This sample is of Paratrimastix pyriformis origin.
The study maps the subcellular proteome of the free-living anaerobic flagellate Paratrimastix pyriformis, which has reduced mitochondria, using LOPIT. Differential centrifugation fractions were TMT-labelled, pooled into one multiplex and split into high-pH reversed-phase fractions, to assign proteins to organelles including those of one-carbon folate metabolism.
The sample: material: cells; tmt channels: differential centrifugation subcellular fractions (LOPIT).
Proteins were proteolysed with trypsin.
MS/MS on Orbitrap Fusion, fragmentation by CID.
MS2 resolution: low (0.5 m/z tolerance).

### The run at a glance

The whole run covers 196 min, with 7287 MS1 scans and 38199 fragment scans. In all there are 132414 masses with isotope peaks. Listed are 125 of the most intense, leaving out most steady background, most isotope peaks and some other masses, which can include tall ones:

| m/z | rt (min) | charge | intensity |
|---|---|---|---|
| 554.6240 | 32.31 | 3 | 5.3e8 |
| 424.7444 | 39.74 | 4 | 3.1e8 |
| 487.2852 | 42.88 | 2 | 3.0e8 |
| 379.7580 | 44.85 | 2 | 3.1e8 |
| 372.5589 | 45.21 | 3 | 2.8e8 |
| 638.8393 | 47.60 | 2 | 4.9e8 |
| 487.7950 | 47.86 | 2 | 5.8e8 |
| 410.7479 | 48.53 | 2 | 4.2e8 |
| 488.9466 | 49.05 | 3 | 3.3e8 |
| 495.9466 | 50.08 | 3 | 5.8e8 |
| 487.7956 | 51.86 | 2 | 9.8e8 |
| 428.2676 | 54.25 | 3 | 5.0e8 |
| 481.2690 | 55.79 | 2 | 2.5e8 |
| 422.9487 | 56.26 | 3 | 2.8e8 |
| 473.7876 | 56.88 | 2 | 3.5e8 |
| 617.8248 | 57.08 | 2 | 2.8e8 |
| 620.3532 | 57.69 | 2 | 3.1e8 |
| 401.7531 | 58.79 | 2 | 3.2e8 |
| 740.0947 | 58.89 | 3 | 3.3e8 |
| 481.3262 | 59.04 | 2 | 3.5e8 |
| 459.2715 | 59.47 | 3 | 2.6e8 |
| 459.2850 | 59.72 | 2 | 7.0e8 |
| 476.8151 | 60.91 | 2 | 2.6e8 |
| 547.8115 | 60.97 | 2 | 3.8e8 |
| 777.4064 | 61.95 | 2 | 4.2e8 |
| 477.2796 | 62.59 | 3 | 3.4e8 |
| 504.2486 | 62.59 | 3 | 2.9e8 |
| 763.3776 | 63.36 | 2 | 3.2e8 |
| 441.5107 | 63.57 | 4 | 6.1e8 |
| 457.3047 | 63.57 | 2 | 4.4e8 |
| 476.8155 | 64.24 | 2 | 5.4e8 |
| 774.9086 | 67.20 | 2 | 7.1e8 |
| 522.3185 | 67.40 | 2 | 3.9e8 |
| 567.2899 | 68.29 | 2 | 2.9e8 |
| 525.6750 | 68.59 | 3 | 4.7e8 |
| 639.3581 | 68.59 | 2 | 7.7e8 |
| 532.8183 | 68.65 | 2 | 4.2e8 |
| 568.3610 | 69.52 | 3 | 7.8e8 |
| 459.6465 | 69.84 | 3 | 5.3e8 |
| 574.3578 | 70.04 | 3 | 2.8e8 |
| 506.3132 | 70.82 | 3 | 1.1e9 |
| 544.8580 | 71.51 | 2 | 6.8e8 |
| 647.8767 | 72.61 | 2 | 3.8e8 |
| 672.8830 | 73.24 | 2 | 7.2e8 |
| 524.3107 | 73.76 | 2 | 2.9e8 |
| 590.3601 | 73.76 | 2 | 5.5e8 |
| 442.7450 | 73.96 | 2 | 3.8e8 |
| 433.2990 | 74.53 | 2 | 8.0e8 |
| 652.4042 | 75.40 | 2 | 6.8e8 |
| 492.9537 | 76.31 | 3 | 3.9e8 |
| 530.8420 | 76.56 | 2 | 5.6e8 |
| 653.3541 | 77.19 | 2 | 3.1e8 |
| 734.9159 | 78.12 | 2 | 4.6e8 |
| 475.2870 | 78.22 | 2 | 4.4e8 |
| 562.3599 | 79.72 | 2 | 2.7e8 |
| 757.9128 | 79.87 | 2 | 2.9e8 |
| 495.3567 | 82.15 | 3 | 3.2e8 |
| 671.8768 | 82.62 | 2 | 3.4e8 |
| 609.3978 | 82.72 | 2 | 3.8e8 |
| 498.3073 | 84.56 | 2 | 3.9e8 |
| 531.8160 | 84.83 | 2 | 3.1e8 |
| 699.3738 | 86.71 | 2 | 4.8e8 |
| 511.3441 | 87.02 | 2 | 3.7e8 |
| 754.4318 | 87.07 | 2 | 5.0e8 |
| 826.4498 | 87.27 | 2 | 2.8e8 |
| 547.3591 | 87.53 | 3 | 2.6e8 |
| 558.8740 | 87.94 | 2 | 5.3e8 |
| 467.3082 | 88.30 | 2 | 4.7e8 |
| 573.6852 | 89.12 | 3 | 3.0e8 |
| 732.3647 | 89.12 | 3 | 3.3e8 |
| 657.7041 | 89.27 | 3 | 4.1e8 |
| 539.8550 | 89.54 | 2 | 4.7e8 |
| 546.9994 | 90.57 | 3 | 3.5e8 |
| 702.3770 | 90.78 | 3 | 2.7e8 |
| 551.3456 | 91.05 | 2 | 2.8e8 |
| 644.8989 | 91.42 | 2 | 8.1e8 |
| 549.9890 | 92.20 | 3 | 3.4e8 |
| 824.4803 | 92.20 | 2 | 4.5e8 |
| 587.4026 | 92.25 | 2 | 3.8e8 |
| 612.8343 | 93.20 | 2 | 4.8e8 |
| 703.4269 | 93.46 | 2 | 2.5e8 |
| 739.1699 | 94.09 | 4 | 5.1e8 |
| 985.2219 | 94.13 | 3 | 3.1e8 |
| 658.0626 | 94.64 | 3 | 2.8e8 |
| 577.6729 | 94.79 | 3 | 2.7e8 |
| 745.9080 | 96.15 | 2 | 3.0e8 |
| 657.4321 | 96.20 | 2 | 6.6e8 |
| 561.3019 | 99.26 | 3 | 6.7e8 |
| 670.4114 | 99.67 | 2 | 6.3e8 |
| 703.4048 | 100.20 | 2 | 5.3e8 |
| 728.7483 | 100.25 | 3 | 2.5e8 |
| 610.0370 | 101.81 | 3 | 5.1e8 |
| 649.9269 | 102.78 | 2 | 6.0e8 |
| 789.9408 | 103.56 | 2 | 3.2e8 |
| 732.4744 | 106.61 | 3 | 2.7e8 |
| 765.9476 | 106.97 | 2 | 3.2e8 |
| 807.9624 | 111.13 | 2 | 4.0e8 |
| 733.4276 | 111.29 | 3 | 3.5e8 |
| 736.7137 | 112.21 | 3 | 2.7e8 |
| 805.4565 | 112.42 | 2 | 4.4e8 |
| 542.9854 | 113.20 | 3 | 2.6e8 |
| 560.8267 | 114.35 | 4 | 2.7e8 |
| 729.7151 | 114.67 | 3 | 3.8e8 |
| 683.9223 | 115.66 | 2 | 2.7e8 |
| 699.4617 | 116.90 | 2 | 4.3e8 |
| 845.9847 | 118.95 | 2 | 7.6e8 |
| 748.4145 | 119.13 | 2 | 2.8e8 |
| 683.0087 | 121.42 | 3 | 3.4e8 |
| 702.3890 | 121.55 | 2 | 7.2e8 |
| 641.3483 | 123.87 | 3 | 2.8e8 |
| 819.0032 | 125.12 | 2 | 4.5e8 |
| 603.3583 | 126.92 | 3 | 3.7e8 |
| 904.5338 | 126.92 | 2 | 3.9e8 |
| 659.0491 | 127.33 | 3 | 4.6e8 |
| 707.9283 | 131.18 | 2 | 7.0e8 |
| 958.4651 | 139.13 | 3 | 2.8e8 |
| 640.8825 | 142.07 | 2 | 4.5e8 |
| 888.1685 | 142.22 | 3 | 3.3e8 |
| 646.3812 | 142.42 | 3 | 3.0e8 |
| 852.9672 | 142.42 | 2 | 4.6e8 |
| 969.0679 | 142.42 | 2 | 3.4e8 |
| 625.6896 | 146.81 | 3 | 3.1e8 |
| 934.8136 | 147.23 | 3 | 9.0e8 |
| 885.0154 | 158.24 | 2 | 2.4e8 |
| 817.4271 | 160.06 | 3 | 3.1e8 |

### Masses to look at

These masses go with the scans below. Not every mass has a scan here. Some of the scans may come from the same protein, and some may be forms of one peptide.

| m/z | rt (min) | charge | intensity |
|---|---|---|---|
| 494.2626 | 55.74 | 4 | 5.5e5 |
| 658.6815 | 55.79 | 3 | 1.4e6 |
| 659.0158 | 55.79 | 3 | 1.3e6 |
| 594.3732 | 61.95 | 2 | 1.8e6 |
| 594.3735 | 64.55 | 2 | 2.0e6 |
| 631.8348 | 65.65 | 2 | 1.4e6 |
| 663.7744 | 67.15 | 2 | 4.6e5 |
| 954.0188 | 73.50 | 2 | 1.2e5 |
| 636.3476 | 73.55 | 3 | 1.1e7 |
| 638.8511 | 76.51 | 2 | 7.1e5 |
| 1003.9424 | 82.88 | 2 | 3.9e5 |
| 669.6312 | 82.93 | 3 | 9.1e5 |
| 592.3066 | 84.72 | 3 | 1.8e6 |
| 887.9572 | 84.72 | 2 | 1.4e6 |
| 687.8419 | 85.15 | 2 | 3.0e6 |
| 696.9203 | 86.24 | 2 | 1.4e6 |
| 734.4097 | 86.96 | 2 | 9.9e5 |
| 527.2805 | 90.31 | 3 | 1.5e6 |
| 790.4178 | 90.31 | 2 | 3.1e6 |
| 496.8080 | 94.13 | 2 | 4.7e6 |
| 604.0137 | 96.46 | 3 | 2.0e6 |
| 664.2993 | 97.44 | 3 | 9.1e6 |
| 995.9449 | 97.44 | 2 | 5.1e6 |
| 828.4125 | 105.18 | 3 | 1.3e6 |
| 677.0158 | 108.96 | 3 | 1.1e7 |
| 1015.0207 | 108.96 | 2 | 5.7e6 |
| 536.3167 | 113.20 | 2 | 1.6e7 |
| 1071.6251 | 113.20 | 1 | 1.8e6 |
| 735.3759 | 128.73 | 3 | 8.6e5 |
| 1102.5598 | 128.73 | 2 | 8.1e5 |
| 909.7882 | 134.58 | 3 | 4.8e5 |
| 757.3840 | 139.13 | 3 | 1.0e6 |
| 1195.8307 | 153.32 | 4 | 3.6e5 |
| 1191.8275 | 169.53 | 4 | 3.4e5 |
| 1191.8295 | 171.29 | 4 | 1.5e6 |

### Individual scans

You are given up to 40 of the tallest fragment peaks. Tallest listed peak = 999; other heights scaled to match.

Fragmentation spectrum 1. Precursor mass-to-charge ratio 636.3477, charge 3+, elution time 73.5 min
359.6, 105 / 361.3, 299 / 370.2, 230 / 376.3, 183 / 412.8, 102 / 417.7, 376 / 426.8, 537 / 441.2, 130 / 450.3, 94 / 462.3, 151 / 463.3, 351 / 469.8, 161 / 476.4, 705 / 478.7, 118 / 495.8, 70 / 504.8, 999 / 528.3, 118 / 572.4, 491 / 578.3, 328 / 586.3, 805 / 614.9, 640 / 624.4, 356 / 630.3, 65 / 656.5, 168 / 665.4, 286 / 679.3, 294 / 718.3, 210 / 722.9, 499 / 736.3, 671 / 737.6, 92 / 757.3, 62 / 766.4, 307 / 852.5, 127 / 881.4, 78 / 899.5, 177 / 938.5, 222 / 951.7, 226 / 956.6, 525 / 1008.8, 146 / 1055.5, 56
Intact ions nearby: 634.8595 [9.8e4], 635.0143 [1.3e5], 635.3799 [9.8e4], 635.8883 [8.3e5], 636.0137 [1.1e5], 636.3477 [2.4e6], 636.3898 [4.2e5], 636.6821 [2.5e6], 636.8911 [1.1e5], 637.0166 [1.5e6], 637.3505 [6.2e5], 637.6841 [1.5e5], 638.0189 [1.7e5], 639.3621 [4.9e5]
Top candidate: (tmt)-DHGVTLVGYGTDSK(tmt)
Posterior probability: 99%
From: Cysteine proteinase 3 (PAPYR_4422, A0ABQ8UKC4)
Ion assignments: 504.8 (b8^2); 586.3 (b9^2); 476.4 (b7^2); 736.3 (y5); 614.9 (b10^2); 426.8 (b6^2); 956.6 (y7); 722.9 (b12^2); 463.3 (y2); 578.3 (y3); 766.4 (b13^2); 679.3 (y4); 665.4 (b11^2); 370.2 (b5^2); 951.7 (b7); 938.5 (y7-H2O); 718.3 (y5-H2O); 376.3 (y1); 899.5 (y6); 656.5 (b11-H2O^2); 469.8 (y7-H2O^2); 1008.8 (b8); 852.5 (b6); 478.7 (y7^2); 528.3 (y8^2); 450.3 (y6^2); 881.4 (y6-H2O); 495.8 (b8-H2O^2); 630.3 (precursor-H2O^3); 757.3 (b13-H2O^2); 1055.5 (y8)

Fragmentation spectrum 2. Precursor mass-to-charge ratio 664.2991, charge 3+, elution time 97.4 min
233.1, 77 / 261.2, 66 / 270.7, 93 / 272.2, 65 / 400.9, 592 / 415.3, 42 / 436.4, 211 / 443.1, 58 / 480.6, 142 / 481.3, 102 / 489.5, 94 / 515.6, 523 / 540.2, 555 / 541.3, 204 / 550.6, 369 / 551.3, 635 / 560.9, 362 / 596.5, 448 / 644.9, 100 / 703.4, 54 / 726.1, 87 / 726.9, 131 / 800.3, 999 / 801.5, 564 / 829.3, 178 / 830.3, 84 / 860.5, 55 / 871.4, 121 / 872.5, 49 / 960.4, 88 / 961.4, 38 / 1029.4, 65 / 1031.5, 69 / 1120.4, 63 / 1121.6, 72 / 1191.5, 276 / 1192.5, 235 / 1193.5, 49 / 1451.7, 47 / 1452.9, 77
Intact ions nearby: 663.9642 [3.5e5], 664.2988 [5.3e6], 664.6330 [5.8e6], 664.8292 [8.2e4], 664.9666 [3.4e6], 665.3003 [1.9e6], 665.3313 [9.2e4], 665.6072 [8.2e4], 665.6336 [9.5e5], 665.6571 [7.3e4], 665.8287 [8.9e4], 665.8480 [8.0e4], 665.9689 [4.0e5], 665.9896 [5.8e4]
Top candidate: (tmt)-FYC(cam)EMC(cam)APYPGNPR
Posterior probability: 99%
From: Phosphoglucomutase (PAPYR_2084, A0ABQ8UQT0)
Ion assignments: 800.3 (y7); 400.9 (y7^2); 801.5 (y7 iso1); 540.2 (y5 or b2); 596.5 (b7^2); 560.9 (b6^2); 1191.5 (b7); 1192.5 (b7 iso1); 436.4 (y8^2); 829.3 (b4); 480.6 (b5^2); 871.4 (y8); 644.9 (b8^2); 270.7 (y5^2 or b2^2); 960.4 (b5); 726.1 (y12^2 or b9^2); 830.3 (b4 iso1); 1031.5 (y9); 272.2 (y2); 1120.4 (b6); 443.1 (y4); 860.5 (b12^2); 703.4 (y6); 872.5 (y8 iso1); 415.3 (b4^2); 961.4 (b5 iso1)

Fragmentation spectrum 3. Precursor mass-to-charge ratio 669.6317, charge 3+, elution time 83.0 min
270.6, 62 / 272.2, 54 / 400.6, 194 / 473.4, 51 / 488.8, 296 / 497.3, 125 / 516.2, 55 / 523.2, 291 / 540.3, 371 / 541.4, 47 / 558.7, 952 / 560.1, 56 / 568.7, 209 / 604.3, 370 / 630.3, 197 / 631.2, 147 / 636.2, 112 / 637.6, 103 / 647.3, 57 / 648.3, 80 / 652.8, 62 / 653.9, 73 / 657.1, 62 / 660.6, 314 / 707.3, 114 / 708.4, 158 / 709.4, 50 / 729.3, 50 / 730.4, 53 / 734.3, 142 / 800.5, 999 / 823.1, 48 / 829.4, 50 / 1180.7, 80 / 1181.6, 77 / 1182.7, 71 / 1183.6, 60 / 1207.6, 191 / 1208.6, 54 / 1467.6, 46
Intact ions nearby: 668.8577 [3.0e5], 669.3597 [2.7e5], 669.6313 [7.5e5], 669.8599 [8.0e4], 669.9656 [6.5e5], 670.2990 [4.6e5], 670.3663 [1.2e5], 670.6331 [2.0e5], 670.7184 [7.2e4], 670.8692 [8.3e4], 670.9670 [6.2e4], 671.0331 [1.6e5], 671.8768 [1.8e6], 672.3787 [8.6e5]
Compared with scan 2, the neutral mass is about 16.00 Da heavier. Shared peaks include that scan's b4, y2, y7 and y7^2. Shifted by that mass, divided by the ion's charge: scan 2's b5^2 to 488.8, b6^2 to 568.7, b7 to 1207.6, b7^2 to 604.3, b8^2 to 652.8.
Top candidate: (tmt)-FYC(cam)EM(ox)C(cam)APYPGNPR
Posterior probability: 99%
From: Phosphoglucomutase (PAPYR_2084, A0ABQ8UQT0)
Ion assignments: 800.5 (y7); 540.3 (y5 or b2); 604.3 (b7^2); 488.8 (b5^2); 523.2 (y5-NH3 or b2-NH3); 568.7 (b6^2); 400.6 (y7^2); 1207.6 (b7); 734.3 (y12^2 or b9^2); 652.8 (b8^2); 516.2 (y9^2); 272.2 (y2); 1208.6 (b7 iso1); 829.4 (b4)

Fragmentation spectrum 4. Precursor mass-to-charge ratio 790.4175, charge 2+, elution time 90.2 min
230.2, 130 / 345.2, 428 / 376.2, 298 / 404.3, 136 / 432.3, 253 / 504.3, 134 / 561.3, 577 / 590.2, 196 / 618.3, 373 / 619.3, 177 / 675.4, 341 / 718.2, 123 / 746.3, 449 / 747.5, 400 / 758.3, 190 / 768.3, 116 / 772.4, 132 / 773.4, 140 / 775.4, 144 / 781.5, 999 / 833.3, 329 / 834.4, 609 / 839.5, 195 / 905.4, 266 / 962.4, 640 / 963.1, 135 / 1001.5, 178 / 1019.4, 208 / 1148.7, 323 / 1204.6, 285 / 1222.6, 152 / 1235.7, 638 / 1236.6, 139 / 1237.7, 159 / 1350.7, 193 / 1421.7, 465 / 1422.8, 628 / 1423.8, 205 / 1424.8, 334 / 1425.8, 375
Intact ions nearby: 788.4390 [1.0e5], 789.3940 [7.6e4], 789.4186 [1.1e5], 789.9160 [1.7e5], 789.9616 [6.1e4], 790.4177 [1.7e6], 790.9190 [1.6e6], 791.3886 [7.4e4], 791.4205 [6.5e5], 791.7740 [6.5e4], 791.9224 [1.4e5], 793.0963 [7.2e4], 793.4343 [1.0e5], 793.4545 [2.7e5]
Top candidate: (tmt)-N(deam)SWGASWGQK(tmt)
Posterior probability: 99%
From: Cysteine proteinase 3 (PAPYR_4422, A0ABQ8UKC4)
Ion assignments: 781.5 (precursor-H2O^2); 962.4 (y7); 1235.7 (y9); 834.4 (y5); 561.3 (y3); 746.3 (b5); 345.2 (b1); 618.3 (b3); 675.4 (b4); 833.3 (b6); 1148.7 (y8); 376.2 (y1); 1204.6 (b9); 905.4 (y6); 432.3 (b2); 1019.4 (b7); 590.2 (a3); 1001.5 (b7-H2O); 619.3 (b3 iso1); 1236.6 (y9 iso1); 404.3 (a2); 504.3 (y2)

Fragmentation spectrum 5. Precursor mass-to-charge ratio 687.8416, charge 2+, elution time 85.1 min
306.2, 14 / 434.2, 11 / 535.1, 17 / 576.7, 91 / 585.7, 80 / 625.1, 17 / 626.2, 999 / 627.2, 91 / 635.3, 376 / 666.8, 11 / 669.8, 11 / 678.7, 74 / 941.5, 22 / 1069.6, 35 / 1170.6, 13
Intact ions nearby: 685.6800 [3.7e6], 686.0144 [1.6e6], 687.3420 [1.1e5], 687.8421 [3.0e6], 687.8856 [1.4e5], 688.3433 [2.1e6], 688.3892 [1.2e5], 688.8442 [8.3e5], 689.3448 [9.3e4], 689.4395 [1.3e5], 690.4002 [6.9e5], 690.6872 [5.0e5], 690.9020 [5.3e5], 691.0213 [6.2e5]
Top candidate: (tmt)-YSTSC(cam)IGATVS
Posterior probability: 90%
From: Cysteine proteinase 3 (PAPYR_4422, A0ABQ8UKC4)
Ion assignments: 678.7 (precursor-H2O^2); 1069.6 (b8); 941.5 (b6); 306.2 (y3); 1170.6 (b9); 434.2 (y5)

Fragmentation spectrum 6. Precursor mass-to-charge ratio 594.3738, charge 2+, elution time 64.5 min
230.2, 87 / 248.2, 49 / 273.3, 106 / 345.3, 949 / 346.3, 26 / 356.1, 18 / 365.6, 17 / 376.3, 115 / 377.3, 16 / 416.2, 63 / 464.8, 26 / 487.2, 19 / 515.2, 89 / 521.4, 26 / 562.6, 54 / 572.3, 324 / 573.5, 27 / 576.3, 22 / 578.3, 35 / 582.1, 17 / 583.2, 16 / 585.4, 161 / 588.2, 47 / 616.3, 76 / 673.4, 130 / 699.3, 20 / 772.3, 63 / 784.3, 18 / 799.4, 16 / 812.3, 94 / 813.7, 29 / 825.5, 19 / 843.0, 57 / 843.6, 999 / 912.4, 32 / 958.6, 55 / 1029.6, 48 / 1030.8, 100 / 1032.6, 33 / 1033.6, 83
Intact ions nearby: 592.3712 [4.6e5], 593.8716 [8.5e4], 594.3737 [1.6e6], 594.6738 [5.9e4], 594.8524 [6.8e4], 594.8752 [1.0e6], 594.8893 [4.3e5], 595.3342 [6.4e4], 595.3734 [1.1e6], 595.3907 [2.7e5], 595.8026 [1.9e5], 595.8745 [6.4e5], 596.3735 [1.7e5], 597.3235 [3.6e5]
Top candidate: (tmt)-N(deam)AVTPVK(tmt)
Posterior probability: 99%
From: Cysteine proteinase 3 (PAPYR_4422, A0ABQ8UKC4)
Ion assignments: 843.6 (y6); 345.3 (b1); 572.3 (y3); 585.4 (precursor-H2O^2); 673.4 (y4); 376.3 (y1); 812.3 (b6); 515.2 (b3); 616.3 (b4); 416.2 (b2); 573.5 (y3 iso1); 825.5 (y6-H2O); 487.2 (a3); 377.3 (y1 iso1)

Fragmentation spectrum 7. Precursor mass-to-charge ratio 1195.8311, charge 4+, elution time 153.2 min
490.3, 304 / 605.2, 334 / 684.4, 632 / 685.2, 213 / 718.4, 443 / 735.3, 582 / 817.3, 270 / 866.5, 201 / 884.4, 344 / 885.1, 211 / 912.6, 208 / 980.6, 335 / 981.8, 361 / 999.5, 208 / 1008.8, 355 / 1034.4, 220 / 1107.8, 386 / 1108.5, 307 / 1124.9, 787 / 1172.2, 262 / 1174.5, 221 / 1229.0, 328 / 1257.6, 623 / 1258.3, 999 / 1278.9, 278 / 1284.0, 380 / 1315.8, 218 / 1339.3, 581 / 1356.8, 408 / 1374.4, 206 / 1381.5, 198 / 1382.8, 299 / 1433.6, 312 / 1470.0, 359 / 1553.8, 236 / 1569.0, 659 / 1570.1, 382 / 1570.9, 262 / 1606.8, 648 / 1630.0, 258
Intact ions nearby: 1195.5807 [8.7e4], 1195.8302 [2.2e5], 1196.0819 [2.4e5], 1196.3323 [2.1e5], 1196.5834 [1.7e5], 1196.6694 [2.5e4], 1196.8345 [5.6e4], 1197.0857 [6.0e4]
Top candidate: (tmt)-NQLVSLSEQQLVDC(cam)ATSYGNEGC(cam)NGGLM(ox)TEGIQYVIDNK(tmt) with an M+1 precursor
Posterior probability: 75%
Other candidates: (tmt)-NQLVSLSEQQLVDC(cam)ATSYGNEGC(cam)N(deam)GGLM(ox)TEGIQYVIDNK(tmt) (prob. 10%); something else (prob. 15%)
Either deamidation, or the instrument picked a heavier isotope.
From: Cysteine proteinase 3 (PAPYR_4422, A0ABQ8UKC4)
Ion assignments (first sequence): 1569.0 (b12); 684.4 (b4); 1257.6 (y21^2); 1339.3 (y22^2); 718.4 (y4); 1356.8 (b10); 1107.8 (y18^2); 1570.1 (b12 iso1); 1284.0 (b21^2); 1470.0 (b11); 884.4 (b6); 980.6 (y6); 605.2 (y3); 1229.0 (y20^2); 1433.6 (y24^2); 1108.5 (y7); 490.3 (y2); 1382.8 (y23^2); 1278.9 (y9); 817.3 (y5); 1172.2 (y19^2); 1553.8 (b27-H2O^2); 685.2 (b4 iso1); 885.1 (y13^2); 999.5 (y16^2 or b16-H2O^2); 866.5 (b6-H2O)

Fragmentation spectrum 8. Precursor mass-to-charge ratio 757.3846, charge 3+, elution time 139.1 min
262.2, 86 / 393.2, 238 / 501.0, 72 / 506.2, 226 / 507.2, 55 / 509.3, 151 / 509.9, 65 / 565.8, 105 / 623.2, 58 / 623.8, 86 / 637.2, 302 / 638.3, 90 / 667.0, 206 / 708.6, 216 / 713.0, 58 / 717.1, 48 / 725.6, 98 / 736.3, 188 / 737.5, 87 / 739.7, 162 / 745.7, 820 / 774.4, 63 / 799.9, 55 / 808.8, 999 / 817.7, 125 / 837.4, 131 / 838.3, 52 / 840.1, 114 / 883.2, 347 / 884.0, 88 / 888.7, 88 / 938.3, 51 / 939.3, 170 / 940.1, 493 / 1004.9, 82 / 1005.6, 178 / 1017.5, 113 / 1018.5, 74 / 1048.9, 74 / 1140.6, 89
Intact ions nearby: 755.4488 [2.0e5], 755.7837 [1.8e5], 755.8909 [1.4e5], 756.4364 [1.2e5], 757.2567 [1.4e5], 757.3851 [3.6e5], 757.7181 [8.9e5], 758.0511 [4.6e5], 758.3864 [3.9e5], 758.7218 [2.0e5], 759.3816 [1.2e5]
Top candidate: (tmt)-AISSWNELDSTTVMIMSR
Posterior probability: 99%
From: Uncharacterized protein (PAPYR_3364, A0ABQ8UUE1)
Ion assignments: 808.8 (b13-H2O^2); 883.2 (b14^2); 637.2 (y5); 393.2 (y3); 506.2 (y4); 708.6 (b11-H2O^2); 667.0 (b10^2); 736.3 (y6); 939.3 (b15^2); 509.3 (b7^2); 837.4 (y7); 817.7 (b13^2); 1017.5 (b7); 565.8 (b8^2); 638.3 (y5 iso1); 1140.6 (y10); 888.7 (b6); 737.5 (y6 iso1); 262.2 (y2); 623.8 (b9^2); 1004.9 (b16^2); 1018.5 (b7 iso1); 1048.9 (b17^2); 774.4 (b5); 507.2 (y4 iso1); 838.3 (y7 iso1); 938.3 (y8); 717.1 (b11^2)

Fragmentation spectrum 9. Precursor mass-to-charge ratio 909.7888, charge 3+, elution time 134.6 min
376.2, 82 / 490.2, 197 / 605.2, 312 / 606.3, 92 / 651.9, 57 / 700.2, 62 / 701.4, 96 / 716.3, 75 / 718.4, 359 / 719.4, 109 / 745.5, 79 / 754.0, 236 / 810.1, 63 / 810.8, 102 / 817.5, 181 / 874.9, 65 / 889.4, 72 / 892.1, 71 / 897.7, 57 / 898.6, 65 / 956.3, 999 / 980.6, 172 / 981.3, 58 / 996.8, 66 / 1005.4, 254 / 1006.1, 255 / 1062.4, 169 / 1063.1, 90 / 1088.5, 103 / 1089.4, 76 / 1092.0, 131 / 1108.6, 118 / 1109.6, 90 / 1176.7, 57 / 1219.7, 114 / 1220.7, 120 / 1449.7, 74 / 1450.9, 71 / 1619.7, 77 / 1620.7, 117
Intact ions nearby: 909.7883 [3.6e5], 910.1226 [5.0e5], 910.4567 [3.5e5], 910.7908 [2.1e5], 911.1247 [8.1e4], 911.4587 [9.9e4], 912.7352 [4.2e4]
Top candidate: (tmt)-GNEGC(cam)NGGLMTEGIQYVIDNK(tmt)
Posterior probability: 99%
From: Cysteine proteinase 3 (PAPYR_4422, A0ABQ8UKC4)
Ion assignments: 956.3 (b16^2); 718.4 (y4); 605.2 (y3); 1005.4 (b17^2); 754.0 (b13^2); 490.2 (y2); 817.5 (y5); 980.6 (y6); 1108.6 (y7); 1219.7 (b10); 719.4 (y4 iso1); 1088.5 (b9); 810.8 (b14^2); 701.4 (y4-NH3); 606.3 (y3 iso1); 1109.6 (y7 iso1); 376.2 (y1); 1619.7 (b14); 1089.4 (b9 iso1); 716.3 (b12-H2O^2); 1449.7 (b12); 1450.9 (b12 iso1); 874.9 (b15^2); 651.9 (b11-H2O^2); 1176.7 (b20^2)

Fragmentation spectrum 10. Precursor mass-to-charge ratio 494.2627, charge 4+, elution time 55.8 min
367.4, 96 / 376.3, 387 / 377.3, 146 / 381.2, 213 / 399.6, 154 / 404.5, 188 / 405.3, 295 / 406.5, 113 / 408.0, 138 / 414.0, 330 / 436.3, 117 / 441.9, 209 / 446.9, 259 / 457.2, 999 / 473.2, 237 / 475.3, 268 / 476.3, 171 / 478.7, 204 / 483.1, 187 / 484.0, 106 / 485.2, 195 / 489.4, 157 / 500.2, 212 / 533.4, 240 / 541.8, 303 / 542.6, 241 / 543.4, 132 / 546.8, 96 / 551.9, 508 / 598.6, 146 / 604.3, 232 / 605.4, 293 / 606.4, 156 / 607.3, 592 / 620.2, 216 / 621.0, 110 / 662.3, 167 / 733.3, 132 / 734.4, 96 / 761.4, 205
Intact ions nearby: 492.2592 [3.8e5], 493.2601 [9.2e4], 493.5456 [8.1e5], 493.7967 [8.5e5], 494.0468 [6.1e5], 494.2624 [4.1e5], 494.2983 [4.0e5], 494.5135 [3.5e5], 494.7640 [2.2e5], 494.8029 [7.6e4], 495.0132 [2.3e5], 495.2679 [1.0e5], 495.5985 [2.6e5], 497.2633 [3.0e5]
Top candidate: (tmt)-GC(cam)SAGVMVTASHNPK(tmt)
Posterior probability: 85%
Other candidates: something else (prob. 15%)
From: Phosphoglucomutase (PAPYR_2084, A0ABQ8UQT0)
Ion assignments: 607.3 (y9^2); 376.3 (y1); 541.8 (y8^2); 605.4 (b4); 446.9 (b7^2); 473.2 (y2); 761.4 (b6); 662.3 (b5); 606.4 (b4 iso1); 546.8 (b9^2)

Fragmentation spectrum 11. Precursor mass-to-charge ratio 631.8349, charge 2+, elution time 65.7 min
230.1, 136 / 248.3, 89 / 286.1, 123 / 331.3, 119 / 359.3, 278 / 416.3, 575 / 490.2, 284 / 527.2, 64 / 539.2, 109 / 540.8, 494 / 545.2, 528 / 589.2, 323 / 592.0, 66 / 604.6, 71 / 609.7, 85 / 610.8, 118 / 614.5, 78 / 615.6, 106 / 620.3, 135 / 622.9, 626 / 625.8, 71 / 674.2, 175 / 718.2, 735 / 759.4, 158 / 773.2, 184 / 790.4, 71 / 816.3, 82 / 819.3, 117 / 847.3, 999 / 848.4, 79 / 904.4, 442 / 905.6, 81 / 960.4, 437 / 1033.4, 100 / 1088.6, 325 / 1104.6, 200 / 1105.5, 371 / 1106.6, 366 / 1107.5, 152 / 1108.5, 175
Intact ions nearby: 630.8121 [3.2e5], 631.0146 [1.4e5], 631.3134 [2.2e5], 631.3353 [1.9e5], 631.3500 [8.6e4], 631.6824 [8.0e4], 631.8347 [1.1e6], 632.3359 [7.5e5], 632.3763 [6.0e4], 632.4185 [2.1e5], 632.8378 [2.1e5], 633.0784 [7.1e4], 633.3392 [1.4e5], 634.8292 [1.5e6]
Top candidate: (tmt)-EMVEEIQR
Posterior probability: 99%
From: IQ calmodulin-binding motif protein (PAPYR_1826, A0ABQ8URD3)
Ion assignments: 847.3 (b5); 718.2 (b4); 622.9 (precursor-H2O^2); 416.3 (y3); 545.2 (y4); 904.4 (y7); 960.4 (b6); 1088.6 (b7); 589.2 (b3); 490.2 (b2); 359.3 (b1); 773.2 (y6); 674.2 (y5); 286.1 (y2-NH3); 331.3 (a1); 819.3 (a5); 848.4 (b5 iso1); 527.2 (y4-H2O)

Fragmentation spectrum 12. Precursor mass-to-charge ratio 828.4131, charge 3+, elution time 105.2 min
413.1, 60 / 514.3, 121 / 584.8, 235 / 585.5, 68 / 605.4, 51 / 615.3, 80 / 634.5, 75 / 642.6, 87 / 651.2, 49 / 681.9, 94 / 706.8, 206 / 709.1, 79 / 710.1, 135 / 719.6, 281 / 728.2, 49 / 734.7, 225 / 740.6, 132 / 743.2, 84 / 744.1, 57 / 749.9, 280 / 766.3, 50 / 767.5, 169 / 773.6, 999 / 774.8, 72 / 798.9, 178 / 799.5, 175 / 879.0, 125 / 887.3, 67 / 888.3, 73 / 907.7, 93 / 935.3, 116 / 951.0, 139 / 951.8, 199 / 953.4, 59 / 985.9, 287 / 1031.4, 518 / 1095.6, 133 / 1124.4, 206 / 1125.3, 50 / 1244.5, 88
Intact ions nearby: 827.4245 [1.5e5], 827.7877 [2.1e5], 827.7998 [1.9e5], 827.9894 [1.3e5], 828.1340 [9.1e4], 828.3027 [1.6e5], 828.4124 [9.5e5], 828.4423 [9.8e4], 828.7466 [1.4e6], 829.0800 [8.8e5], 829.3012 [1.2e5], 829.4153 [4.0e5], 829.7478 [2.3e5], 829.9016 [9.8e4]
Top candidate: (tmt)-NAVTPVK(tmt)DQGQC(cam)GSC(cam)WAF
Posterior probability: 99%
From: Cysteine proteinase 3 (PAPYR_4422, A0ABQ8UKC4)
Ion assignments: 773.6 (b17^3); 1031.4 (b15^2); 985.9 (y15^2); 584.8 (b7^2); 734.7 (b10^2); 706.8 (b9^2); 1124.4 (b16^2); 798.9 (b11^2); 951.0 (b14^2); 879.0 (b12^2); 514.3 (b3); 935.3 (y14^2); 907.7 (b13^2); 642.6 (b8^2); 615.3 (b4); 709.1 (y6-H2O); 887.3 (y7)

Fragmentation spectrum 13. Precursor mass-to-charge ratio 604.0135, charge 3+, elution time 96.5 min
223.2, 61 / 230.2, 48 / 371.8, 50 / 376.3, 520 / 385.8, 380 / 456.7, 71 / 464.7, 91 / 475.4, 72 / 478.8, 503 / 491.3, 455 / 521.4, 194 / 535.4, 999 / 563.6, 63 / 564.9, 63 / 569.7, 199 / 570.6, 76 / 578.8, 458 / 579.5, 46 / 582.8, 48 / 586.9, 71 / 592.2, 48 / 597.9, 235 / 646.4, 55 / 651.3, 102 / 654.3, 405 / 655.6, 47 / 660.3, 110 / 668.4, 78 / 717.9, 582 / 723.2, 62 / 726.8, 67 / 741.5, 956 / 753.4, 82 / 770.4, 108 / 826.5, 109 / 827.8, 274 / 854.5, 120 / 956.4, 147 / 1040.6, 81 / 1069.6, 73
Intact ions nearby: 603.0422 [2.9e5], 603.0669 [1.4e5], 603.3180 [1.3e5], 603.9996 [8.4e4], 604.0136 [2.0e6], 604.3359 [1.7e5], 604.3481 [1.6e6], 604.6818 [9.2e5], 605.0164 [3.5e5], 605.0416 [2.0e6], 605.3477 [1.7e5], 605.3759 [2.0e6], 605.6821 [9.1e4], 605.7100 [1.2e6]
Top candidate: (tmt)-RLAAEWLSYDK(tmt)
Posterior probability: 99%
From: Phosphoglucomutase (PAPYR_2084, A0ABQ8UQT0)
Ion assignments: 535.4 (b7^2); 741.5 (y4); 717.9 (b10^2); 376.3 (y1); 478.8 (b6^2); 578.8 (b8^2); 491.3 (y2); 654.3 (y3); 385.8 (b5^2); 597.9 (precursor-H2O^3); 569.7 (b8-H2O^2); 956.4 (b6); 854.5 (y5); 660.3 (b9^2); 770.4 (b5); 651.3 (b9-H2O^2); 753.4 (b5-NH3); 1040.6 (y6); 1069.6 (b7)

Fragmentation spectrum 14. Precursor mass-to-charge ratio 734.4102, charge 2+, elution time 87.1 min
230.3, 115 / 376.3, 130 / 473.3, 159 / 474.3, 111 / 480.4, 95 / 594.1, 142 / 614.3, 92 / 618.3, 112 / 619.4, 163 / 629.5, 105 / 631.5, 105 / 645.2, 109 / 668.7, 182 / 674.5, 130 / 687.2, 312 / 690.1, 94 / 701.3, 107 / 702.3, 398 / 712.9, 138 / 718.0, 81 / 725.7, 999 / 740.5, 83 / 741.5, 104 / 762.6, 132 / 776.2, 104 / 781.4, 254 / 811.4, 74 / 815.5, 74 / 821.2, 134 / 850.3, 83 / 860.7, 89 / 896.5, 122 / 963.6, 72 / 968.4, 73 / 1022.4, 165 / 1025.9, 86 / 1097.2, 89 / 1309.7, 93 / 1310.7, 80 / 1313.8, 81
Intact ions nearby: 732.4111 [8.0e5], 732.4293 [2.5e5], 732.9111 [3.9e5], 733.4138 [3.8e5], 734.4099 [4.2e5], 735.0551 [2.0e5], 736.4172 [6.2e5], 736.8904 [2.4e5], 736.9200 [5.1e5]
Top candidate: (tmt)-N(deam)NLDYIEK(tmt)
Posterior probability: 60%
Other candidates: (tmt)-NN(deam)LDYIEK(tmt) (prob. 35%)
Same sequence; the site is what is uncertain.
From: Cysteine proteinase 3 (PAPYR_4422, A0ABQ8UKC4)
Ion assignments (first sequence): 725.7 (precursor-H2O^2); 687.2 (b4); 781.4 (y4); 376.3 (y1); 896.5 (y5); 618.3 (y3); 850.3 (b5); 963.6 (b6)

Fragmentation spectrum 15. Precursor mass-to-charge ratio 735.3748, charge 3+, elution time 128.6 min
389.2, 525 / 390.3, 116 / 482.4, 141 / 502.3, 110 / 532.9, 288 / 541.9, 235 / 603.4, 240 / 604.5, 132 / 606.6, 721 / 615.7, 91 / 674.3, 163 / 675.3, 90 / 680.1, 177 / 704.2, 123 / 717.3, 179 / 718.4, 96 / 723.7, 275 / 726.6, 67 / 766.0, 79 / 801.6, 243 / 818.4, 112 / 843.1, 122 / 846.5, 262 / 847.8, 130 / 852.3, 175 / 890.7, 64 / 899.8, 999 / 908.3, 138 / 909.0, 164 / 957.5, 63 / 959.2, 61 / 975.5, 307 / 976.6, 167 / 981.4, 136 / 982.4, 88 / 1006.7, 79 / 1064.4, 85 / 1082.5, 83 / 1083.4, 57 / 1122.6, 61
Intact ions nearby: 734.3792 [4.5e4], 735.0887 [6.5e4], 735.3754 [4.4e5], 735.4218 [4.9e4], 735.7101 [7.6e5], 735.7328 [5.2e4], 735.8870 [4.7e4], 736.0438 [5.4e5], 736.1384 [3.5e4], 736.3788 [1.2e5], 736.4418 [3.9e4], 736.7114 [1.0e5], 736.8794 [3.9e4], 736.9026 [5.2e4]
Top candidate: (tmt)-GGEMITYTFEN(deam)GATITLR
Posterior probability: 90%
From: Phosphoglucomutase (PAPYR_2084, A0ABQ8UQT0)
Ion assignments: 606.6 (b9-H2O^2); 389.2 (y3); 975.5 (y9); 846.5 (y8); 801.6 (b13^2); 603.4 (y5 or y11-H2O^2); 541.9 (b8^2); 717.3 (b5); 680.1 (b10^2); 976.6 (y9 iso1); 674.3 (y6); 908.3 (b15^2); 981.4 (b7); 390.3 (y3 iso1); 818.4 (b6); 502.3 (y4); 718.4 (b5 iso1); 675.3 (y6 iso1); 982.4 (b7 iso1); 1064.4 (b8-H2O); 1082.5 (b8); 1006.7 (b17-H2O^2); 766.0 (b12^2); 957.5 (y9-H2O); 1122.6 (y10); 1083.4 (b8 iso1)

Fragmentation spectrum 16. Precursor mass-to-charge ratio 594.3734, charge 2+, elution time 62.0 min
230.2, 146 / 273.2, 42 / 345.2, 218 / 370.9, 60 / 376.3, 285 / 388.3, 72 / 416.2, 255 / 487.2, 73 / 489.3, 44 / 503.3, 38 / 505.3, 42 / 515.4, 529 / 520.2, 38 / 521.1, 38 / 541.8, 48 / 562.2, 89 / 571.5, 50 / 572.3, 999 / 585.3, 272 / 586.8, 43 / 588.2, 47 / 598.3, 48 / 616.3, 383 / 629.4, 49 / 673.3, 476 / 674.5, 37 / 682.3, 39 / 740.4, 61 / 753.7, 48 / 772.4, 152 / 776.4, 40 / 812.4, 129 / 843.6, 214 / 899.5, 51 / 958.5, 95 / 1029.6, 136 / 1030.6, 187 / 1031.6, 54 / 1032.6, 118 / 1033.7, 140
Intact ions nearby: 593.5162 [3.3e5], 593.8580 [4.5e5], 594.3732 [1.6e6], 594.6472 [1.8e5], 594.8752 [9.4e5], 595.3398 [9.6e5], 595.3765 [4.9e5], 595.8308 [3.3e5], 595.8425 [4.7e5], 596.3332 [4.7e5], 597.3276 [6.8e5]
Same precursor as scan 6, but 3 min earlier. Shared peaks include that scan's b2, b3, b4, b6, y1, y3, y4 and y6.
Top candidate: (tmt)-N(deam)AVTPVK(tmt)
Posterior probability: 99%
From: Cysteine proteinase 3 (PAPYR_4422, A0ABQ8UKC4)
Ion assignments: 572.3 (y3); 515.4 (b3); 673.3 (y4); 616.3 (b4); 376.3 (y1); 585.3 (precursor-H2O^2); 416.2 (b2); 345.2 (b1); 843.6 (y6); 772.4 (y5); 812.4 (b6); 487.2 (a3); 388.3 (a2); 598.3 (b4-H2O); 588.2 (a4); 674.5 (y4 iso1)

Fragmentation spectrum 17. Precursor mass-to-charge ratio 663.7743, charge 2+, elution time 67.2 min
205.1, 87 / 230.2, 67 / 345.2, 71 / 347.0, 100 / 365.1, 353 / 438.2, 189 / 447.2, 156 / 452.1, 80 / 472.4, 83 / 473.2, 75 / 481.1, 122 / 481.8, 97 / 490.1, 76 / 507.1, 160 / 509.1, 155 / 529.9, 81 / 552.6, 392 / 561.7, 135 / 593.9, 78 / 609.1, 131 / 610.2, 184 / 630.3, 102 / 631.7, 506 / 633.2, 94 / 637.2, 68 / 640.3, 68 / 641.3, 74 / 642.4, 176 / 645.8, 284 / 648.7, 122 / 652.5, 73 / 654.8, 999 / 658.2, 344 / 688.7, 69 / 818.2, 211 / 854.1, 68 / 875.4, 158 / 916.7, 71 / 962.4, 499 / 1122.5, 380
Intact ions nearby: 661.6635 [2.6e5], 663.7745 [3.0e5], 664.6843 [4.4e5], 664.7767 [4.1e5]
Top candidate: (tmt)-DQGQC(cam)GSC(cam)W
Posterior probability: 99%
From: Cysteine proteinase 3 (PAPYR_4422, A0ABQ8UKC4)
Ion assignments: 654.8 (precursor-H2O^2); 962.4 (b7); 1122.5 (b8); 365.1 (y2); 658.2 (b4); 818.2 (b5); 875.4 (b6); 509.1 (y4); 630.3 (a4); 347.0 (y2-H2O); 205.1 (y1); 452.1 (y3); 641.3 (b4-NH3); 345.2 (b1); 854.1 (y7); 640.3 (b4-H2O)

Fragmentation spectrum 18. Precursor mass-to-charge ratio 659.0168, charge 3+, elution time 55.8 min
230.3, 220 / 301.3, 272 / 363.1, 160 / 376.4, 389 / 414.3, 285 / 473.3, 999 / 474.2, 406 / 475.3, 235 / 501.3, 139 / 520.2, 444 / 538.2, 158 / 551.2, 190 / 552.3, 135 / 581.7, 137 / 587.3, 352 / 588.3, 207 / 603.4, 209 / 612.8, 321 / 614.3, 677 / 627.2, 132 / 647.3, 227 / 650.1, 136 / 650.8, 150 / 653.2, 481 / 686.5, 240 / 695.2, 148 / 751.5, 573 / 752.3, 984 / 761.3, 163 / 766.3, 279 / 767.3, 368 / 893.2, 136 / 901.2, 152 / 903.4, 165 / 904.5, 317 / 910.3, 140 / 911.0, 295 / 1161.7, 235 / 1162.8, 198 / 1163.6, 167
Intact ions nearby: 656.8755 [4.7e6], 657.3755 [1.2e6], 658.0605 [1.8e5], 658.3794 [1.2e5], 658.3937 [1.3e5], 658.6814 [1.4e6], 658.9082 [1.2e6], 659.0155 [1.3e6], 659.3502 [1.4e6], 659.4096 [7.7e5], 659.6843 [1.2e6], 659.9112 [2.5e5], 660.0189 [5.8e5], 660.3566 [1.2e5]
Top candidate: (tmt)-GC(cam)SAGVMVTASHNPK(tmt) with an M+1 precursor
Posterior probability: 75%
Other candidates: something else (prob. 25%)
From: Phosphoglucomutase (PAPYR_2084, A0ABQ8UQT0), if the peptide is right
Ion assignments: 473.3 (y2); 751.5 (b13^2); 474.2 (y2 iso1); 376.4 (y1); 587.3 (y3); 761.3 (b6)

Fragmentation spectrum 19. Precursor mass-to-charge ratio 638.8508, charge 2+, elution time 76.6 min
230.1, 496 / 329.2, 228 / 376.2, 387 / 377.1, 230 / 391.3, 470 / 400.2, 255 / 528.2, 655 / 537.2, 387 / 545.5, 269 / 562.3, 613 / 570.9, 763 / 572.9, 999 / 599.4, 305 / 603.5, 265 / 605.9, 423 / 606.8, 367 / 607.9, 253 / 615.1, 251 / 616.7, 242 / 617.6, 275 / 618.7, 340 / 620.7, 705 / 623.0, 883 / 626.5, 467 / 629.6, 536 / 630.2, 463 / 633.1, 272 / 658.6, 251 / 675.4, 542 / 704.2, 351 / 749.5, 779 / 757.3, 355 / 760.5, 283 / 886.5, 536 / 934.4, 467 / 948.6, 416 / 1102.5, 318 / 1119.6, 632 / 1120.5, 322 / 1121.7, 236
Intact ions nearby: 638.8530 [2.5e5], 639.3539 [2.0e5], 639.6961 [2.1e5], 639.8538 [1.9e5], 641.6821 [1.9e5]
Top candidate: (tmt)-LTEALESER
Posterior probability: 98%
From: IQ calmodulin-binding motif protein (PAPYR_1826, A0ABQ8URD3)
Ion assignments: 886.5 (b6); 629.6 (precursor-H2O^2); 391.3 (y3); 934.4 (y8); 757.3 (b5); 704.2 (y6); 1102.5 (b8); 633.1 (y5); 545.5 (a3); 615.1 (y5-H2O)

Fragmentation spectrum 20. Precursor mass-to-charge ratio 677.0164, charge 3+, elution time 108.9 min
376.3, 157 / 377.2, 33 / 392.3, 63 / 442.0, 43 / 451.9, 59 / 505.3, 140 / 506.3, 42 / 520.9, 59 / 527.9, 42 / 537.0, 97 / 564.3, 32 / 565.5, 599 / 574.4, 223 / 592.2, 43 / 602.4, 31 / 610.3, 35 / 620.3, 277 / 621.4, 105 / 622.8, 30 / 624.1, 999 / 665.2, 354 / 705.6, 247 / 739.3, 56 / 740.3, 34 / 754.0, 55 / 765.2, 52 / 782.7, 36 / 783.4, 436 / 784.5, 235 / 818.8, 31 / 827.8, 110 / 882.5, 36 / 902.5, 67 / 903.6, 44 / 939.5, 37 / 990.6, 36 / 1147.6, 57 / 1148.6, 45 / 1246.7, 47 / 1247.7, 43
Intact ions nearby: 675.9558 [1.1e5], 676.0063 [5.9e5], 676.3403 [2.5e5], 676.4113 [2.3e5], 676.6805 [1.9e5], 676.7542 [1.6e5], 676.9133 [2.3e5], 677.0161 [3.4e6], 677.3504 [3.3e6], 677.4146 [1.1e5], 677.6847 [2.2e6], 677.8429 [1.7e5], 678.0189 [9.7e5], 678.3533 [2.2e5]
Top candidate: (tmt)-SFQFYSTGVYDEK(tmt)
Posterior probability: 99%
From: Cysteine proteinase 3 (PAPYR_4422, A0ABQ8UKC4)
Ion assignments: 624.1 (b9^2); 565.5 (b8-H2O^2); 783.4 (y4); 620.3 (y3); 705.6 (b10^2); 784.5 (y4 iso1); 574.4 (b8^2); 376.3 (y1); 505.3 (y2); 827.8 (b12^2); 621.4 (y3 iso1); 537.0 (b7-H2O^2); 902.5 (b5); 392.3 (y4^2); 520.9 (y7^2); 1147.6 (b8); 739.3 (b4); 754.0 (b11-H2O^2); 1246.7 (b9); 1148.6 (b8 iso1); 903.6 (b5 iso1); 1247.7 (b9 iso1); 506.3 (y2 iso1); 939.5 (y6); 882.5 (y5); 740.3 (b4 iso1); 377.2 (y1 iso1); 602.4 (y3-H2O)

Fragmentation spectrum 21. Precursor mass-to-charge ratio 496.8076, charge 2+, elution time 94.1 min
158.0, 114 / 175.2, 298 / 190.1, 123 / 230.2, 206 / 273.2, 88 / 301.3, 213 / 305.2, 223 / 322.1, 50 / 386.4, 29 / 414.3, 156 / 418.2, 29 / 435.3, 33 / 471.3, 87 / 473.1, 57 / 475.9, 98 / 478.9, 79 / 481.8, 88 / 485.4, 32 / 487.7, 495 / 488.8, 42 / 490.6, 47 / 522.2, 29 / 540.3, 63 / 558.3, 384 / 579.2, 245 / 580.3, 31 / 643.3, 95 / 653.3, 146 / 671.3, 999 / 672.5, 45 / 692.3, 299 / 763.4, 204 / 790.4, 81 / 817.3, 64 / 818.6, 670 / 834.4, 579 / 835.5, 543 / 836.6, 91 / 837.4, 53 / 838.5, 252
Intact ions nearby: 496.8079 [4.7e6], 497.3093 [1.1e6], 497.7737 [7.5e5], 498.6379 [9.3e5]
Top candidate: (tmt)-ALGSIFR
Posterior probability: 40%
Other candidates: (tmt)-ALGSFIR (prob. 35%); something else (prob. 25%)
The order of two neighbouring residues is in doubt.
Ion assignments (first sequence): 671.3 (b5); 818.6 (b6); 487.7 (precursor-H2O^2); 558.3 (b4); 692.3 (y6); 175.2 (y1); 579.2 (y5); 305.2 (y2-NH3); 301.3 (b1); 414.3 (b2); 653.3 (b5-H2O); 158.0 (y1-NH3); 273.2 (a1); 471.3 (b3); 540.3 (b4-H2O); 322.1 (y2); 672.5 (b5 iso1); 435.3 (y3); 580.3 (y5 iso1); 386.4 (a2); 418.2 (y3-NH3); 522.2 (y4)

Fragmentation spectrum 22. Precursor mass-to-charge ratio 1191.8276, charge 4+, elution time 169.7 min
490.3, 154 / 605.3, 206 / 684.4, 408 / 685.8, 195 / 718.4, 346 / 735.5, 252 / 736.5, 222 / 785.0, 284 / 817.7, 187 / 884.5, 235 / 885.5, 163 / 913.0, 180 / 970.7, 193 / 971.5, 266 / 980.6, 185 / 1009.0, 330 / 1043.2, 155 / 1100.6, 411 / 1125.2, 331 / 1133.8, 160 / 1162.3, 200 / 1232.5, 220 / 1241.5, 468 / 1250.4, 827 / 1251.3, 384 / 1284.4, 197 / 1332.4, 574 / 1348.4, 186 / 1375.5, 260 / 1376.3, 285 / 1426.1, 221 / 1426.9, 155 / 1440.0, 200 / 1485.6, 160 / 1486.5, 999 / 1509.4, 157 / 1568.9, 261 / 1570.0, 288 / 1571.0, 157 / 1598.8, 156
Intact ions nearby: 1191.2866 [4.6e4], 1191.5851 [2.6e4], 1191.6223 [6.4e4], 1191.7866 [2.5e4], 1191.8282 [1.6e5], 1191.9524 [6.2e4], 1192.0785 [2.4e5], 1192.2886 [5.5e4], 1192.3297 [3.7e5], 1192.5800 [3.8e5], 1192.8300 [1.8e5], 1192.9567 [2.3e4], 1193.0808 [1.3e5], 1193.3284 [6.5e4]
Top candidate: (tmt)-NQLVSLSEQQLVDC(cam)ATSYGNEGC(cam)N(deam)GGLMTEGIQYVIDNK(tmt)
Posterior probability: 45%
Other candidates: (tmt)-NQLVSLSEQQLVDC(cam)ATSYGN(deam)EGC(cam)NGGLMTEGIQYVIDNK(tmt) (prob. 10%); (tmt)-NQLVSLSEQQLVDC(cam)ATSYGNEGC(cam)NGGLMTEGIQ(deam)YVIDNK(tmt) (prob. 5%); something else (prob. 40%)
Same sequence; the site is what is uncertain.
From: Cysteine proteinase 3 (PAPYR_4422, A0ABQ8UKC4), if the peptide is right
Ion assignments (first sequence): 1250.4 (y21^2); 1100.6 (b8); 684.4 (b4); 718.4 (y4); 1570.0 (b12 iso1); 785.0 (b12^2); 971.5 (b7); 1568.9 (b12); 1375.5 (y23^2); 735.5 (b11^2); 884.5 (b6); 1426.1 (y24^2); 605.3 (y3); 1162.3 (b19^2); 817.7 (y5); 980.6 (y6); 885.5 (b6 iso1); 1133.8 (b18^2); 1598.8 (y27^2); 490.3 (y2)

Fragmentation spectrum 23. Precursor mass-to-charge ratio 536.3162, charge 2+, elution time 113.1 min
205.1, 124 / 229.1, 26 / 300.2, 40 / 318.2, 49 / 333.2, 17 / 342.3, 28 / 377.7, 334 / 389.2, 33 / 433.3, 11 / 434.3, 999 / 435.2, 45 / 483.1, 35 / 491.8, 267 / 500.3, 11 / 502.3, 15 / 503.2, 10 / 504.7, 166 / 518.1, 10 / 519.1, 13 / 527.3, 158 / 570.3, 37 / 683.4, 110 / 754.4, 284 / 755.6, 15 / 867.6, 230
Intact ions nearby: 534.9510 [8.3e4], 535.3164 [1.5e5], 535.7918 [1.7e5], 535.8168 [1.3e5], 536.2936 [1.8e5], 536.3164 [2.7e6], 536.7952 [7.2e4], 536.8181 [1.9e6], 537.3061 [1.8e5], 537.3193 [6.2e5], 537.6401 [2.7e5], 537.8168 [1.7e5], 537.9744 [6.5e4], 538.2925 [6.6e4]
Top candidate: (tmt)-GPVSIAIDA
Posterior probability: 99%
From: Cysteine proteinase 3 (PAPYR_4422, A0ABQ8UKC4)
Ion assignments: 754.4 (b6); 867.6 (b7); 527.3 (precursor-H2O^2); 205.1 (y2); 683.4 (b5); 318.2 (y3); 300.2 (y3-H2O); 570.3 (b4); 389.2 (y4); 755.6 (b6 iso1)

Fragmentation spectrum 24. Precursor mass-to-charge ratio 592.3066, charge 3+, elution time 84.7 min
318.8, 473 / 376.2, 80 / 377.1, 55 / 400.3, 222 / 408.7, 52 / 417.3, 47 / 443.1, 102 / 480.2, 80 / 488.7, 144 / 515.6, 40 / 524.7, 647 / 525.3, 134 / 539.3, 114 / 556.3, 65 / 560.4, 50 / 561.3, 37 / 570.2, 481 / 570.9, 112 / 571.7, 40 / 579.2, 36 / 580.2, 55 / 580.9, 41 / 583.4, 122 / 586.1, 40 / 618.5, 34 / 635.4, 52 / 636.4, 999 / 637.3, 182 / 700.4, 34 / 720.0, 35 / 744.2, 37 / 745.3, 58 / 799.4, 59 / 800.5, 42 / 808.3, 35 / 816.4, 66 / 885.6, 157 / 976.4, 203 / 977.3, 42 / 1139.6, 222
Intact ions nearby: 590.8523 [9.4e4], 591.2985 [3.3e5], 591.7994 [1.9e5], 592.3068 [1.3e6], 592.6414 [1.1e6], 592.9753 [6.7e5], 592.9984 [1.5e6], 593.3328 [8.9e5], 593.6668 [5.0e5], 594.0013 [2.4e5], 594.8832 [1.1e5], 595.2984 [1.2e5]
Top candidate: (tmt)-GIDTEAC(cam)YPYK(tmt)
Posterior probability: 99%
From: Cysteine proteinase 3 (PAPYR_4422, A0ABQ8UKC4)
Ion assignments: 636.4 (y3); 570.2 (b8^2); 318.8 (y3^2); 400.3 (b2 or y4^2); 1139.6 (b8); 976.4 (b7); 637.3 (y3 iso1); 488.7 (b7^2); 539.3 (y2); 376.2 (y1); 480.2 (y5^2); 816.4 (b6); 799.4 (y4); 580.2 (y7^2); 408.7 (b6^2); 977.3 (b7 iso1); 515.6 (y6^2); 700.4 (b10^2)

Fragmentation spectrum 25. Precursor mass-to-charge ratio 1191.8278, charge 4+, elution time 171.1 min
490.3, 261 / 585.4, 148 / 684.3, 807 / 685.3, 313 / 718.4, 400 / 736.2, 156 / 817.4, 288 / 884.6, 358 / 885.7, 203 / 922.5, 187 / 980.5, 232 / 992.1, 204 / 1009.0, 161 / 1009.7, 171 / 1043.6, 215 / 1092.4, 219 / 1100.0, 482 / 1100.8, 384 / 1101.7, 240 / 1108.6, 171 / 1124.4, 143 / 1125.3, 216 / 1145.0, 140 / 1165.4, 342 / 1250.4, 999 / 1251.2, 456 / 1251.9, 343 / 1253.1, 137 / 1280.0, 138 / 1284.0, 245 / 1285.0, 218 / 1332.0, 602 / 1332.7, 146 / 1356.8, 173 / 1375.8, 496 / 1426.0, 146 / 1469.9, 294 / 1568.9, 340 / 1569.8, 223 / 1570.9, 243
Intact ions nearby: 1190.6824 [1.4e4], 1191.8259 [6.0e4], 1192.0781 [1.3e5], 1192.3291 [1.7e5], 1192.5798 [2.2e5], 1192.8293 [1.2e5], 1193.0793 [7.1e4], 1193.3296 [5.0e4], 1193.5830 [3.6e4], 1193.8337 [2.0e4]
Compared with scan 9, the neutral mass is about 2036.94 Da heavier. The peaks in common include that scan's y2, y4, y5, y6 and y7.
Top candidate: (tmt)-NQLVSLSEQQLVDC(cam)ATSYGNEGC(cam)N(deam)GGLMTEGIQYVIDNK(tmt)
Posterior probability: 50%
Other candidates: (tmt)-NQLVSLSEQQLVDC(cam)ATSYGN(deam)EGC(cam)NGGLMTEGIQYVIDNK(tmt) (prob. 5%); something else (prob. 45%)
Same sequence; the site is what is uncertain.
From: Cysteine proteinase 3 (PAPYR_4422, A0ABQ8UKC4), if the peptide is right
Ion assignments (first sequence): 1250.4 (y21^2); 684.3 (b4); 1332.0 (y22^2); 1100.0 (y18^2); 718.4 (y4); 884.6 (b6); 1568.9 (b12); 685.3 (b4 iso1); 1469.9 (b11); 817.4 (y5); 490.3 (y2); 1284.0 (b21^2); 980.5 (y6); 1569.8 (b12 iso1); 885.7 (b6 iso1); 922.5 (b14^2); 1356.8 (b10); 1108.6 (y7); 585.4 (b3); 1426.0 (y24^2)

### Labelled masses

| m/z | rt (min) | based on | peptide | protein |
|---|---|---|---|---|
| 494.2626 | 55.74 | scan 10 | (tmt)-GC(cam)SAGVMVTASHNPK(tmt) | Phosphoglucomutase (A0ABQ8UQT0) |
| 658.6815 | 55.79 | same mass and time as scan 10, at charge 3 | (tmt)-GC(cam)SAGVMVTASHNPK(tmt) | Phosphoglucomutase (A0ABQ8UQT0) |
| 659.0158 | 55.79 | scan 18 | (tmt)-GC(cam)SAGVMVTASHNPK(tmt) with an M+1 precursor (uncertain) | Phosphoglucomutase (A0ABQ8UQT0), if the peptide is right |
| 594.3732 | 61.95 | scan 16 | (tmt)-N(deam)AVTPVK(tmt) | Cysteine proteinase 3 (A0ABQ8UKC4) |
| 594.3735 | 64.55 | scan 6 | (tmt)-N(deam)AVTPVK(tmt) | Cysteine proteinase 3 (A0ABQ8UKC4) |
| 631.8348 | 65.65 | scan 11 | (tmt)-EMVEEIQR | IQ calmodulin-binding motif protein (A0ABQ8URD3) |
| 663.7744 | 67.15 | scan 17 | (tmt)-DQGQC(cam)GSC(cam)W | Cysteine proteinase 3 (A0ABQ8UKC4) |
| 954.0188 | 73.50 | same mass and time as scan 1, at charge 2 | (tmt)-DHGVTLVGYGTDSK(tmt) | Cysteine proteinase 3 (A0ABQ8UKC4) |
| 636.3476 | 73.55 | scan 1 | (tmt)-DHGVTLVGYGTDSK(tmt) | Cysteine proteinase 3 (A0ABQ8UKC4) |
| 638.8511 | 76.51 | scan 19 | (tmt)-LTEALESER | IQ calmodulin-binding motif protein (A0ABQ8URD3) |
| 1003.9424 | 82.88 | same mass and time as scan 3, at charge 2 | (tmt)-FYC(cam)EM(ox)C(cam)APYPGNPR | Phosphoglucomutase (A0ABQ8UQT0) |
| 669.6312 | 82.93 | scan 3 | (tmt)-FYC(cam)EM(ox)C(cam)APYPGNPR | Phosphoglucomutase (A0ABQ8UQT0) |
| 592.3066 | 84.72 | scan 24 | (tmt)-GIDTEAC(cam)YPYK(tmt) | Cysteine proteinase 3 (A0ABQ8UKC4) |
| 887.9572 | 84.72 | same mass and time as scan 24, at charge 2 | (tmt)-GIDTEAC(cam)YPYK(tmt) | Cysteine proteinase 3 (A0ABQ8UKC4) |
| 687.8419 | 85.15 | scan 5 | (tmt)-YSTSC(cam)IGATVS | Cysteine proteinase 3 (A0ABQ8UKC4) |
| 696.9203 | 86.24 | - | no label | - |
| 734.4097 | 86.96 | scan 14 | (tmt)-N(deam)NLDYIEK(tmt) (site uncertain) | Cysteine proteinase 3 (A0ABQ8UKC4) |
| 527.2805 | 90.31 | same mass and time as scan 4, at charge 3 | (tmt)-N(deam)SWGASWGQK(tmt) | Cysteine proteinase 3 (A0ABQ8UKC4) |
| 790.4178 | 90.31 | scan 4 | (tmt)-N(deam)SWGASWGQK(tmt) | Cysteine proteinase 3 (A0ABQ8UKC4) |
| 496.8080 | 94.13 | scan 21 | (tmt)-ALGSIFR (only a guess) | - |
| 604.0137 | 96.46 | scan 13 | (tmt)-RLAAEWLSYDK(tmt) | Phosphoglucomutase (A0ABQ8UQT0) |
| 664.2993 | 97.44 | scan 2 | (tmt)-FYC(cam)EMC(cam)APYPGNPR | Phosphoglucomutase (A0ABQ8UQT0) |
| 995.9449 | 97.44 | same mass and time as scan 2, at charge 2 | (tmt)-FYC(cam)EMC(cam)APYPGNPR | Phosphoglucomutase (A0ABQ8UQT0) |
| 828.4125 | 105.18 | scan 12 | (tmt)-NAVTPVK(tmt)DQGQC(cam)GSC(cam)WAF | Cysteine proteinase 3 (A0ABQ8UKC4) |
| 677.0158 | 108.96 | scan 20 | (tmt)-SFQFYSTGVYDEK(tmt) | Cysteine proteinase 3 (A0ABQ8UKC4) |
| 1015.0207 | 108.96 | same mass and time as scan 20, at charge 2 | (tmt)-SFQFYSTGVYDEK(tmt) | Cysteine proteinase 3 (A0ABQ8UKC4) |
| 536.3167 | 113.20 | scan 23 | (tmt)-GPVSIAIDA | Cysteine proteinase 3 (A0ABQ8UKC4) |
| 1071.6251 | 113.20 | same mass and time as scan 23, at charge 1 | (tmt)-GPVSIAIDA | Cysteine proteinase 3 (A0ABQ8UKC4) |
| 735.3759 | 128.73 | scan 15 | (tmt)-GGEMITYTFEN(deam)GATITLR | Phosphoglucomutase (A0ABQ8UQT0) |
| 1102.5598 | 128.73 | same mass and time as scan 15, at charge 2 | (tmt)-GGEMITYTFEN(deam)GATITLR | Phosphoglucomutase (A0ABQ8UQT0) |
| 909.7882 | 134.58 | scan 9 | (tmt)-GNEGC(cam)NGGLMTEGIQYVIDNK(tmt) | Cysteine proteinase 3 (A0ABQ8UKC4) |
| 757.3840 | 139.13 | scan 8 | (tmt)-AISSWNELDSTTVMIMSR | Uncharacterized protein (A0ABQ8UUE1) |
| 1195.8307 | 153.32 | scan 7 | (tmt)-NQLVSLSEQQLVDC(cam)ATSYGNEGC(cam)NGGLM(ox)TEGIQYVIDNK(tmt) with an M+1 precursor (uncertain) | Cysteine proteinase 3 (A0ABQ8UKC4) |
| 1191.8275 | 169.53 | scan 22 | (tmt)-NQLVSLSEQQLVDC(cam)ATSYGNEGC(cam)N(deam)GGLMTEGIQYVIDNK(tmt) (only a guess) | Cysteine proteinase 3 (A0ABQ8UKC4), if the peptide is right |
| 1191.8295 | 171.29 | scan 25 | (tmt)-NQLVSLSEQQLVDC(cam)ATSYGNEGC(cam)N(deam)GGLMTEGIQYVIDNK(tmt) (uncertain) | Cysteine proteinase 3 (A0ABQ8UKC4), if the peptide is right |

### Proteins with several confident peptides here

- Scans 1, 4, 5, 6, 7, 9, 12, 14, 16, 17, 20, 23 and 24: 12 peptides of Cysteine proteinase 3 (PAPYR_4422, A0ABQ8UKC4). These scans cover residues 51-58, 117-134, 149-198, 206-216, 237-245, 249-261, 269-282 and 292-301 of its 326 residues. Scans 22 and 25 may belong here too.
- Scans 2, 3, 10, 13 and 15: 4 peptides of Phosphoglucomutase (PAPYR_2084, A0ABQ8UQT0). These scans cover residues 9-19, 141-155, 531-548 and 558-571 of its 597 residues. Scan 18 may belong here too.
- Scans 11 and 19: 2 peptides of IQ calmodulin-binding motif protein (PAPYR_1826, A0ABQ8URD3). These scans cover residues 179-195 of its 280 residues.